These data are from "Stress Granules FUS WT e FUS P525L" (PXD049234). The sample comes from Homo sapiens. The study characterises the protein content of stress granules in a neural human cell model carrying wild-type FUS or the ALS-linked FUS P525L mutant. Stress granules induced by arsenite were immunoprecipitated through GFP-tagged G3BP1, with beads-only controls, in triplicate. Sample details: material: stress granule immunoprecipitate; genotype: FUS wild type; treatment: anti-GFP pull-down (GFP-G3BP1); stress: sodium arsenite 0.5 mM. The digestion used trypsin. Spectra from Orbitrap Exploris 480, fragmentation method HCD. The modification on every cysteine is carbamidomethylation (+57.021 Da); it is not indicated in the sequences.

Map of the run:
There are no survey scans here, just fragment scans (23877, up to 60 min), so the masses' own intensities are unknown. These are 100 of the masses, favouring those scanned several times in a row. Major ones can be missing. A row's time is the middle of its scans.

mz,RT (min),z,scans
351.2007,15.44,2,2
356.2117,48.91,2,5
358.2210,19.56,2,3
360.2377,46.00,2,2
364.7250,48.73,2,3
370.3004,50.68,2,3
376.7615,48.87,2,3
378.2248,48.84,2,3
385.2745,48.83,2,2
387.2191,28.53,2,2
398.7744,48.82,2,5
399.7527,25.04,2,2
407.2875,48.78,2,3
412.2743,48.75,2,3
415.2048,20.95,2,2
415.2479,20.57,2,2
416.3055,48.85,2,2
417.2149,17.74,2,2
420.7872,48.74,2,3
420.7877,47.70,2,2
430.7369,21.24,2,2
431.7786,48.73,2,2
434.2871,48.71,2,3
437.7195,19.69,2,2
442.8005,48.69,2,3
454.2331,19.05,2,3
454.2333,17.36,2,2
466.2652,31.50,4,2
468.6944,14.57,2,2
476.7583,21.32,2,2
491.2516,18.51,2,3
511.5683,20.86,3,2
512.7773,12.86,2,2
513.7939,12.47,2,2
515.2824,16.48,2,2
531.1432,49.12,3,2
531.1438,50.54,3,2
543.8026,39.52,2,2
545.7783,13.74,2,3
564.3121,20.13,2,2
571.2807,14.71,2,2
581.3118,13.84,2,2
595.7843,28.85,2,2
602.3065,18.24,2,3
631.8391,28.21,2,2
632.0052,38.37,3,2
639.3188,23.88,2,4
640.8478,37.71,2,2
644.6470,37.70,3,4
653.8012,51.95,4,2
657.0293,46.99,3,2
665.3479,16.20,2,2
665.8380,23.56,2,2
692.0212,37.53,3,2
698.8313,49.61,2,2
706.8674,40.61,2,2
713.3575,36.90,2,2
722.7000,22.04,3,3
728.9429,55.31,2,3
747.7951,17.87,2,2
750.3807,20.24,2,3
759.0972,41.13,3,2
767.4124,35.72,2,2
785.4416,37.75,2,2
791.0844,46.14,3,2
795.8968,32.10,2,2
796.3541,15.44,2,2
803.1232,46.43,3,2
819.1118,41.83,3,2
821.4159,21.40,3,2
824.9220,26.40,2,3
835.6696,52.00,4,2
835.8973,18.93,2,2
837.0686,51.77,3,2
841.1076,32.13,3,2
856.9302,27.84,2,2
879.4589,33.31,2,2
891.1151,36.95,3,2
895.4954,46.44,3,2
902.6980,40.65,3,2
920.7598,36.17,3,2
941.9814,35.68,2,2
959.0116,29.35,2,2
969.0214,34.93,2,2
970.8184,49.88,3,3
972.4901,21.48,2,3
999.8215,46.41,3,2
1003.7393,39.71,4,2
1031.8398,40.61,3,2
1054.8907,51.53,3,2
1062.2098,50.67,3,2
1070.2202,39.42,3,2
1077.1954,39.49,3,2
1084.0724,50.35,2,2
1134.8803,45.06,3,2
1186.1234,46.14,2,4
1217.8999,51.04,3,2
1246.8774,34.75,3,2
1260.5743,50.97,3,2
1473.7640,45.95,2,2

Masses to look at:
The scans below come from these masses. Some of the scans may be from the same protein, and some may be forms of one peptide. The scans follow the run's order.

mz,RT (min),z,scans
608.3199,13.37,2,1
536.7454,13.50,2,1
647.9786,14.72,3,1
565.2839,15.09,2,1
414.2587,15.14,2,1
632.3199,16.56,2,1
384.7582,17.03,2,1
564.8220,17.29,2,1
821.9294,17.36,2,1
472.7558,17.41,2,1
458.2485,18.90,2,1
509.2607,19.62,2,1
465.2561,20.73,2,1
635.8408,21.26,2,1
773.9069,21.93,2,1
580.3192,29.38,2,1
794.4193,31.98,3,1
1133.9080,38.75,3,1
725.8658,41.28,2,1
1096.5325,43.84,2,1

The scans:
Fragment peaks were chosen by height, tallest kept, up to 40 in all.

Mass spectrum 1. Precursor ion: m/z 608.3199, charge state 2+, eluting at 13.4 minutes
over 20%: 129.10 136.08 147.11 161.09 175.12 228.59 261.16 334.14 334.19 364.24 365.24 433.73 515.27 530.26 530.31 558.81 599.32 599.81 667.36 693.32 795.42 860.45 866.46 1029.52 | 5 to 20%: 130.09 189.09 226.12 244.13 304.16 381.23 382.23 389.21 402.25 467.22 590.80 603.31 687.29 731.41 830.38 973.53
Best match: QNLEKDQVNK
Chance of being right: 0.99
Also possible: -
Assignments:
mz,ion
147.11,y1
261.16,y2
603.31,y5
731.41,y6
860.45,y7
973.53,y8
129.10,y1-H2O
130.09,y1-NH3
244.13,y2-NH3
467.22,b4-H2O
599.32,precursor-H2O^2
599.81,precursor-NH3^2
Probably co-isolated: TSYAQHQQVR/2 at m/z 609.30, with y1 175.12, b2 189.09, y3 402.25, y4 530.31, y5 667.36, y6 795.42, y7 866.46, y8 1029.52

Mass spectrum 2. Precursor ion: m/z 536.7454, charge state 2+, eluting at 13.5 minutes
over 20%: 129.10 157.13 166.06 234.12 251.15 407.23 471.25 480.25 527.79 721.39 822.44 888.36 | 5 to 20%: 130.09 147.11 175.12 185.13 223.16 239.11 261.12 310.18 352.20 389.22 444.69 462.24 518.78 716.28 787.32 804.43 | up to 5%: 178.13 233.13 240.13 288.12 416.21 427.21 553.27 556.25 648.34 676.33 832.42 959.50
Best match: ALTACEHDR
Chance of being right: 0.99
Also possible: -
Assignments:
mz,ion
175.12,y1
427.21,y3
556.25,y4
716.28,y5
787.32,y6
888.36,y7
444.69,y7^2
185.13,b2
157.13,a2

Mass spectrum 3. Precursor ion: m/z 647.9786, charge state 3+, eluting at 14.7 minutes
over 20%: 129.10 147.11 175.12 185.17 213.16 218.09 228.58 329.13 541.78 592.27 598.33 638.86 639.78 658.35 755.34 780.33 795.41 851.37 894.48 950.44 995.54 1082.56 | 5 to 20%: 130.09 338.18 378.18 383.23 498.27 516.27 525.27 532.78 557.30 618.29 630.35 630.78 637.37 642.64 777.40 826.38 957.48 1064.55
Best match: LRDKTDGAMQAHEDAQR
Chance of being right: 0.90
Also possible: -
Assignments:
mz,ion
175.12,y1
618.29,y5
755.34,y6
378.18,y6^2
826.38,y7
Probably co-isolated: VLSTVHTHSSVK/2 at m/z 647.86, with y1 147.11, b2 213.16, y5 557.30, b6 637.37, y6 658.35, y7 795.41, y8 894.48, y9 995.54, y10 1082.56

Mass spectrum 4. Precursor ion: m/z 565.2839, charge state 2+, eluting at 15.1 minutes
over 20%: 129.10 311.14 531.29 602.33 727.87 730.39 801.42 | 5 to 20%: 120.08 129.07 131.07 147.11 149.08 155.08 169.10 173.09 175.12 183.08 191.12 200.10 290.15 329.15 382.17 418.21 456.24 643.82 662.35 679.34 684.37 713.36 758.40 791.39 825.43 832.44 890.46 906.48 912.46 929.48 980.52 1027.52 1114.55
Best match: EAQAQALQDR
Chance of being right: 0.99
Also possible: -
Assignments:
mz,ion
175.12,y1
290.15,y2
418.21,y3
531.29,y4
602.33,y5
730.39,y6
801.42,y7
929.48,y8
329.15,b3
713.36,y6-NH3
912.46,y8-NH3
456.24,y8-H2O^2
183.08,b2-H2O
311.14,b3-H2O
382.17,b4-H2O
173.09,a2
200.10,int AQ

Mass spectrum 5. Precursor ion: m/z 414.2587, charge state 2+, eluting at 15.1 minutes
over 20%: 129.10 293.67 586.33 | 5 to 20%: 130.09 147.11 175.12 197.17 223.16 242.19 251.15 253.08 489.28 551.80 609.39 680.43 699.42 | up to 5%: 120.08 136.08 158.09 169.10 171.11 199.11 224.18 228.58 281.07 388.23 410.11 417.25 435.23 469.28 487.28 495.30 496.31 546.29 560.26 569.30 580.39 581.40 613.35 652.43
Best match: KIPTVNR
Chance of being right: 0.99
Also possible: -
Assignments:
mz,ion
175.12,y1
388.23,y3
489.28,y4
586.33,y5
293.67,y5^2
699.42,y6
242.19,b2
158.09,y1-NH3
569.30,y5-NH3
224.18,b2-H2O
171.11,int PT-CO
199.11,int PT

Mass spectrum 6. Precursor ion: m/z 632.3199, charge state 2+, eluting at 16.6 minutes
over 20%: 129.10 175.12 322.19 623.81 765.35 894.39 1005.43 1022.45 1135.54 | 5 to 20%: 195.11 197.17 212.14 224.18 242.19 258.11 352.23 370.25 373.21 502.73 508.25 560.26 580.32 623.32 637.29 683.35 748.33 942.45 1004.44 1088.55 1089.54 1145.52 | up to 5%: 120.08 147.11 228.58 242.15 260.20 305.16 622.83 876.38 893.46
Best match: KLQEQEGEFR
Chance of being right: 0.99
Also possible: -
Assignments:
mz,ion
175.12,y1
322.19,y2
508.25,y4
637.29,y5
765.35,y6
894.39,y7
1022.45,y8
1135.54,y9
242.19,b2
370.25,b3
942.45,b8
305.16,y2-NH3
748.33,y6-NH3
876.38,y7-H2O
1004.44,y8-H2O
1005.43,y8-NH3
502.73,y8-H2O^2
224.18,b2-H2O
352.23,b3-H2O
623.32,precursor-H2O^2
623.81,precursor-NH3^2
242.15,int LQ
258.11,int QE
120.08,imm F

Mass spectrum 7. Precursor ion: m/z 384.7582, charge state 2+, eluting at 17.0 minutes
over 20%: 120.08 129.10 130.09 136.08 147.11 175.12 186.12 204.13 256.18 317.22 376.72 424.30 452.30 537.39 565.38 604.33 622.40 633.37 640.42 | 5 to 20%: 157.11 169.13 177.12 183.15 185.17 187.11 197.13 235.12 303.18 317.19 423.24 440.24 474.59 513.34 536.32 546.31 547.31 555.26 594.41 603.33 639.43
Best match: RVPVLGK
Chance of being right: 0.99
Also possible: -
Assignments:
mz,ion
147.11,y1
204.13,y2
317.22,y3
513.34,y5
256.18,b2
452.30,b4
565.38,b5
622.40,b6
129.10,y1-H2O
130.09,y1-NH3
186.12,y2-H2O
187.11,y2-NH3
424.30,a4
537.39,a5
594.41,a6
169.13,int VP-CO
197.13,int VP

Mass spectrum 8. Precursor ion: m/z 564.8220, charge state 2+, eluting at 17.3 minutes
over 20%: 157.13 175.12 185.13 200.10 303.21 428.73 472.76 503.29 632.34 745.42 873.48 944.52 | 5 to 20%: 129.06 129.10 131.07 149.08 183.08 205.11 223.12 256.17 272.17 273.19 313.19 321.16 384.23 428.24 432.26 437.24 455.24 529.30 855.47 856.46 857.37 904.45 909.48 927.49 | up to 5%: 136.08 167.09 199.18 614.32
Best match: ALAQLEAEKR
Chance of being right: 0.99
Also possible: -
Assignments:
mz,ion
175.12,y1
303.21,y2
432.26,y3
503.29,y4
632.34,y5
745.42,y6
873.48,y7
437.24,y7^2
944.52,y8
472.76,y8^2
529.30,y9^2
185.13,b2
256.17,b3
384.23,b4
614.32,y5-H2O
855.47,y7-H2O
856.46,y7-NH3
428.24,y7-H2O^2
428.73,y7-NH3^2
927.49,y8-NH3
157.13,a2
200.10,int AQ
313.19,int LAQ

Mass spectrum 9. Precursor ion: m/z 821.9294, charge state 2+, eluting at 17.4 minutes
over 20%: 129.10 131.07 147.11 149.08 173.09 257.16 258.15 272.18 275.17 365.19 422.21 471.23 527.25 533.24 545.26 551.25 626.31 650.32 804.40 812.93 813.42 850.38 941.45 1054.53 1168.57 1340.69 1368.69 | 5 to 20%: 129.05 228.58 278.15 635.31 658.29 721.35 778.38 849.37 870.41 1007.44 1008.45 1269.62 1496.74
Best match: QRQEGEAAALNTVQK
Chance of being right: 0.99
Also possible: -
Assignments:
mz,ion
147.11,y1
275.17,y2
870.41,b8
941.45,b9
471.23,b9^2
1054.53,b10
1168.57,b11
1269.62,b12
635.31,b12^2
1368.69,b13
1496.74,b14
129.10,y1-H2O
257.16,y2-H2O
258.15,y2-NH3
1340.69,y13-H2O
626.31,b12-H2O^2
812.93,precursor-H2O^2
813.42,precursor-NH3^2

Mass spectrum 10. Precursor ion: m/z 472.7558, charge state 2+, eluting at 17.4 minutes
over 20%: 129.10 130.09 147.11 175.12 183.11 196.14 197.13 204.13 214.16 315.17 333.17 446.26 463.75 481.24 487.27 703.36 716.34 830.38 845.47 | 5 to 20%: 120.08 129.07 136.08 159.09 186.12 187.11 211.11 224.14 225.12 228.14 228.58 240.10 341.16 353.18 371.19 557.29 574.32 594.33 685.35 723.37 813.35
Best match: QLEQLEGK
Chance of being right: 0.99
Also possible: -
Assignments:
mz,ion
147.11,y1
204.13,y2
333.17,y3
446.26,y4
574.32,y5
703.36,y6
371.19,b3
129.10,y1-H2O
130.09,y1-NH3
186.12,y2-H2O
187.11,y2-NH3
315.17,y3-H2O
557.29,y5-NH3
685.35,y6-H2O
224.14,b2-H2O
225.12,b2-NH3
353.18,b3-H2O
481.24,b4-H2O
594.33,b5-H2O
723.37,b6-H2O
214.16,a2
463.75,precursor-H2O^2

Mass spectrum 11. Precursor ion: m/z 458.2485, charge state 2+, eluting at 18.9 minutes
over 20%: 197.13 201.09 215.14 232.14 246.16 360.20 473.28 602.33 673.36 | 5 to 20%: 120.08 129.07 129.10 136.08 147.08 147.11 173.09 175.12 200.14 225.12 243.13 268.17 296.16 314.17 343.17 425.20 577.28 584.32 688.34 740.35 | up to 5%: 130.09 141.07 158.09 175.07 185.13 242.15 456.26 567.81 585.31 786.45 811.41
Best match: ELAELQGR
Chance of being right: 0.99
Also possible: -
Assignments:
mz,ion
175.12,y1
232.14,y2
360.20,y3
473.28,y4
602.33,y5
673.36,y6
786.45,y7
243.13,b2
314.17,b3
158.09,y1-NH3
343.17,y3-NH3
456.26,y4-NH3
584.32,y5-H2O
225.12,b2-H2O
296.16,b3-H2O
425.20,b4-H2O
215.14,a2
173.09,int AE-CO
185.13,int LA
201.09,int AE
242.15,int LQ

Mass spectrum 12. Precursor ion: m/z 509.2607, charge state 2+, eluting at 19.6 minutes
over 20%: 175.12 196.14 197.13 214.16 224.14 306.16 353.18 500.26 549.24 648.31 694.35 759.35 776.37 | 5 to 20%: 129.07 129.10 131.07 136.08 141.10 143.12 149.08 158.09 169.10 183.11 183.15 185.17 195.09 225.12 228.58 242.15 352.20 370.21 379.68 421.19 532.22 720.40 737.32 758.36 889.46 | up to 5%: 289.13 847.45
Best match: QLQVQDMR
Chance of being right: 0.99
Also possible: -
Assignments:
mz,ion
175.12,y1
306.16,y2
421.19,y3
549.24,y4
648.31,y5
776.37,y6
889.46,y7
242.15,b2
370.21,b3
158.09,y1-NH3
289.13,y2-NH3
532.22,y4-NH3
758.36,y6-H2O
759.35,y6-NH3
379.68,y6-H2O^2
224.14,b2-H2O
225.12,b2-NH3
352.20,b3-H2O
353.18,b3-NH3
694.35,b6-H2O
214.16,a2
500.26,precursor-H2O^2

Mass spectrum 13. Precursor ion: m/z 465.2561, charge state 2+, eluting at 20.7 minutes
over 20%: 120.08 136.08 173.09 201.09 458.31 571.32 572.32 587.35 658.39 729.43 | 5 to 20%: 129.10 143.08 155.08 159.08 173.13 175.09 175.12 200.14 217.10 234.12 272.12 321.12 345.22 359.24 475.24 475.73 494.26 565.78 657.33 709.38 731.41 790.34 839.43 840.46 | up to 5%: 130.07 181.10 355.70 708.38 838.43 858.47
Best match: AEAAELGLR
Chance of being right: 0.99
Also possible: -
Assignments:
mz,ion
175.12,y1
345.22,y3
458.31,y4
587.35,y5
658.39,y6
729.43,y7
858.47,y8
201.09,b2
272.12,b3
840.46,y8-H2O
173.09,a2
143.08,int AA

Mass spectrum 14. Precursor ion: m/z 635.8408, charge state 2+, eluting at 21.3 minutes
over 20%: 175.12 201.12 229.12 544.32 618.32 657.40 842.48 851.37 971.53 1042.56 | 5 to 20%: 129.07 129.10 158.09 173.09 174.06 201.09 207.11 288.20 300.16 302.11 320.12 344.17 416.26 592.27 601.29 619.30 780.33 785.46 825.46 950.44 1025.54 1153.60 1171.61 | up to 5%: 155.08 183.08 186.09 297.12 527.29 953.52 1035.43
Best match: VEAEGQLQQLR
Chance of being right: 0.99
Also possible: -
Assignments:
mz,ion
175.12,y1
288.20,y2
416.26,y3
544.32,y4
657.40,y5
785.46,y6
842.48,y7
971.53,y8
1042.56,y9
1171.61,y10
229.12,b2
300.16,b3
158.09,y1-NH3
527.29,y4-NH3
825.46,y7-NH3
953.52,y8-H2O
1025.54,y9-NH3
1153.60,y10-H2O
201.12,a2
173.09,int EA-CO
183.08,int EA-H2O
186.09,int GQ
201.09,int EA

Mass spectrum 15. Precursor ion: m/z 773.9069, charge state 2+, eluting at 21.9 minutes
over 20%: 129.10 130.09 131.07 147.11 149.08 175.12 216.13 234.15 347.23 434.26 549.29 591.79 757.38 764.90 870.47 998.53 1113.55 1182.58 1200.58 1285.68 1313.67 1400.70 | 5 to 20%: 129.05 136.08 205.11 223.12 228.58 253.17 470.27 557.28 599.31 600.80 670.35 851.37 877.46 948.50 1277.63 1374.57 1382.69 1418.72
Best match: LRAEEASLQDSLSK
Chance of being right: 0.99
Also possible: -
Assignments:
mz,ion
147.11,y1
234.15,y2
347.23,y3
434.26,y4
549.29,y5
877.46,y8
948.50,y9
1277.63,y12
470.27,b4
599.31,b5
670.35,b6
757.38,b7
870.47,b8
998.53,b9
1113.55,b10
557.28,b10^2
1200.58,b11
600.80,b11^2
1313.67,b12
1400.70,b13
129.10,y1-H2O
130.09,y1-NH3
216.13,y2-H2O
253.17,b2-NH3
1182.58,b11-H2O
591.79,b11-H2O^2
1382.69,b13-H2O
1285.68,a12
764.90,precursor-H2O^2

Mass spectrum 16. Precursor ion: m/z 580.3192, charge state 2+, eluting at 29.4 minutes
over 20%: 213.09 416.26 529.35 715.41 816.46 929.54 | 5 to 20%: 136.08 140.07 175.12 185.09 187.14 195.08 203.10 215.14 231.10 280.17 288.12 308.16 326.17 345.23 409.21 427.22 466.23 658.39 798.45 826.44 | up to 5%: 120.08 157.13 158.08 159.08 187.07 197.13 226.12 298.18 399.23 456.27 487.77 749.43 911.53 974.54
Best match: ETLTGELAGLR
Chance of being right: 0.99
Also possible: -
Assignments:
mz,ion
175.12,y1
345.23,y3
416.26,y4
529.35,y5
658.39,y6
715.41,y7
816.46,y8
929.54,y9
231.10,b2
399.23,y4-NH3
798.45,y8-H2O
911.53,y9-H2O
456.27,y9-H2O^2
213.09,b2-H2O
326.17,b3-H2O
427.22,b4-H2O
203.10,a2
159.08,int TG
187.07,int GE
187.14,int TL-CO
197.13,int TL-H2O
215.14,int TL
288.12,int TGE

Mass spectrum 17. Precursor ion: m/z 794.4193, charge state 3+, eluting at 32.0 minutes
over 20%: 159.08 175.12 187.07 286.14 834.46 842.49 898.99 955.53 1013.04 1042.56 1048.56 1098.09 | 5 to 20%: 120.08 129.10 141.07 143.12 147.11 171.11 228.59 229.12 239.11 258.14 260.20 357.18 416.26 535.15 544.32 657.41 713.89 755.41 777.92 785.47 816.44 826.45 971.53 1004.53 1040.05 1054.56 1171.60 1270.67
Against scan 14, this peptide measures about 1110.57 Da heavier. The peaks in common include that scan's y3, y4, y5, y6, y7, y8, y9 and y10.
Best match: GEVADLELQRVEAEGQLQQLR
Chance of being right: 0.99
Also possible: -
Assignments:
mz,ion
175.12,y1
416.26,y3
544.32,y4
657.41,y5
785.47,y6
842.49,y7
971.53,y8
1042.56,y9
1171.60,y10
1270.67,y11
713.89,y12^2
777.92,y13^2
834.46,y14^2
898.99,y15^2
955.53,y16^2
1013.04,y17^2
1048.56,y18^2
1098.09,y19^2
187.07,b2
286.14,b3
357.18,b4
1004.53,y17-NH3^2
1040.05,y18-NH3^2
159.08,a2
258.14,a3
143.12,int VA-CO
171.11,int VA
229.12,int EV

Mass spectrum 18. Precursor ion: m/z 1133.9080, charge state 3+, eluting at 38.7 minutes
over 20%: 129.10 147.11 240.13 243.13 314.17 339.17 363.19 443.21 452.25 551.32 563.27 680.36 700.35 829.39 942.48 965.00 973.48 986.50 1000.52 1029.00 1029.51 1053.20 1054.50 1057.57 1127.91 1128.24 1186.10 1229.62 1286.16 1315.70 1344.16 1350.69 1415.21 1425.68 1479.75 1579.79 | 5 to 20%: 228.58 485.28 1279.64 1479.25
Best match: LEAEKEELSEEIAALQQERDEGLLLAESEK
Chance of being right: 0.90
Also possible: -
Assignments:
mz,ion
147.11,y1
363.19,y3
563.27,y5
680.36,y12^2
965.00,y17^2
1000.52,y18^2
1186.10,y21^2
1229.62,y22^2
1286.16,y23^2
1350.69,y24^2
1415.21,y25^2
1479.25,y26^2
1053.20,y28^3
243.13,b2
314.17,b3
443.21,b4
700.35,b6
829.39,b7
942.48,b8
1029.51,b9
129.10,y1-H2O
1127.91,precursor-H2O^3
1128.24,precursor-NH3^3
1479.75,y26^2 iso1

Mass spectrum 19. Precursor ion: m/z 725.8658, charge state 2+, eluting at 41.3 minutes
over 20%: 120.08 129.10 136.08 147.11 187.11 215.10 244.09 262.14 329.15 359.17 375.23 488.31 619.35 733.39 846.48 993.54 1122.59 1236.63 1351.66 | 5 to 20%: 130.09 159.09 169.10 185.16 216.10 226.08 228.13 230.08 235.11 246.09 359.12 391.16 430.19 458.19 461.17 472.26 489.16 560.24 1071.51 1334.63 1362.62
Best match: VDNEFLNMLLDK
Chance of being right: 0.99
Also possible: -
Assignments:
mz,ion
147.11,y1
262.14,y2
375.23,y3
488.31,y4
619.35,y5
733.39,y6
846.48,y7
993.54,y8
1122.59,y9
1236.63,y10
1351.66,y11
215.10,b2
329.15,b3
458.19,b4
129.10,y1-H2O
130.09,y1-NH3
1334.63,y11-NH3
187.11,a2
430.19,a4
216.10,int NE-CO
226.08,int NE-H2O
228.13,int LN
230.08,int DN
244.09,int NE
246.09,int NM
359.12,int DNE
359.17,int LNM
391.16,int NEF
472.26,int LNML
120.08,imm F

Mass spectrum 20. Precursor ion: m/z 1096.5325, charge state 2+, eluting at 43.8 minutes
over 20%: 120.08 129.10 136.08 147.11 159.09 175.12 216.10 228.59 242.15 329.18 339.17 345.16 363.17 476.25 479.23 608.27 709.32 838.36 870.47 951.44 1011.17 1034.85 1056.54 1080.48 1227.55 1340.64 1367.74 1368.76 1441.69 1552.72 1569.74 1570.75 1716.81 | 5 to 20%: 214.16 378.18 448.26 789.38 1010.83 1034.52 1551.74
Best match: FSQLFQTLFELETETCAK
Chance of being right: 0.99
Also possible: -
Assignments:
mz,ion
147.11,y1
378.18,y3
479.23,y4
608.27,y5
709.32,y6
838.36,y7
951.44,y8
1080.48,y9
1227.55,y10
1340.64,y11
1441.69,y12
1569.74,y13
1716.81,y14
363.17,b3
476.25,b4
129.10,y1-H2O
1551.74,y13-H2O
1552.72,y13-NH3
345.16,b3-H2O
448.26,a4
214.16,int QL-CO
216.10,int SQ
242.15,int QL
329.18,int SQL
120.08,imm F
1570.75,y13 iso1

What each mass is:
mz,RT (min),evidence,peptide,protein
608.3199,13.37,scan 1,QNLEKDQVNK,CROCC
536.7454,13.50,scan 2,ALTACEHDR,CROCC
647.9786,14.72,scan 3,LRDKTDGAMQAHEDAQR,CROCC
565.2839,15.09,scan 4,EAQAQALQDR,CROCC
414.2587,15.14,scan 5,KIPTVNR,SUGP2
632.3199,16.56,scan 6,KLQEQEGEFR,CROCC
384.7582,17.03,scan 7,RVPVLGK,LARS1
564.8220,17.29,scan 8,ALAQLEAEKR,CROCC
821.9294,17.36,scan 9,QRQEGEAAALNTVQK,CROCC
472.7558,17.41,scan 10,QLEQLEGK,CROCC (or a close relative)
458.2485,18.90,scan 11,ELAELQGR,CROCC
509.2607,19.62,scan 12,QLQVQDMR,CROCC
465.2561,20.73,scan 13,AEAAELGLR,CROCC
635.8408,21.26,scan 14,VEAEGQLQQLR,CROCC
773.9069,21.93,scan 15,LRAEEASLQDSLSK,CROCC (or a close relative)
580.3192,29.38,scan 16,ETLTGELAGLR,CROCC
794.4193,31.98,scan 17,GEVADLELQRVEAEGQLQQLR,CROCC
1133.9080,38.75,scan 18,LEAEKEELSEEIAALQQERDEGLLLAESEK,CROCC
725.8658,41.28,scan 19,VDNEFLNMLLDK,SUGP2
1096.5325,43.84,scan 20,FSQLFQTLFELETETCAK,SUGP2

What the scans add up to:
- Scans 1, 2, 3, 4, 6, 8, 9, 10, 11, 12, 13, 14, 15, 16, 17 and 18: 16 peptides of Rootletin (CROCC, Q5TZA2). These scans cover residues 412-421, 532-539, 573-589, 667-674, 727-740, 942-952, 1031-1060, 1302-1309, 1351-1360, 1396-1404, 1676-1685, 1755-1763, 1796-1816, 1821-1835 and 1853-1862 of its 2017 residues. 2 of the peptides could also come from a close relative.
- Scans 5, 19 and 20: 3 peptides of SURP and G-patch domain-containing protein 2 (SUGP2, Q8IX01). These scans cover residues 254-260, 347-364 and 398-409 of its 1082 residues.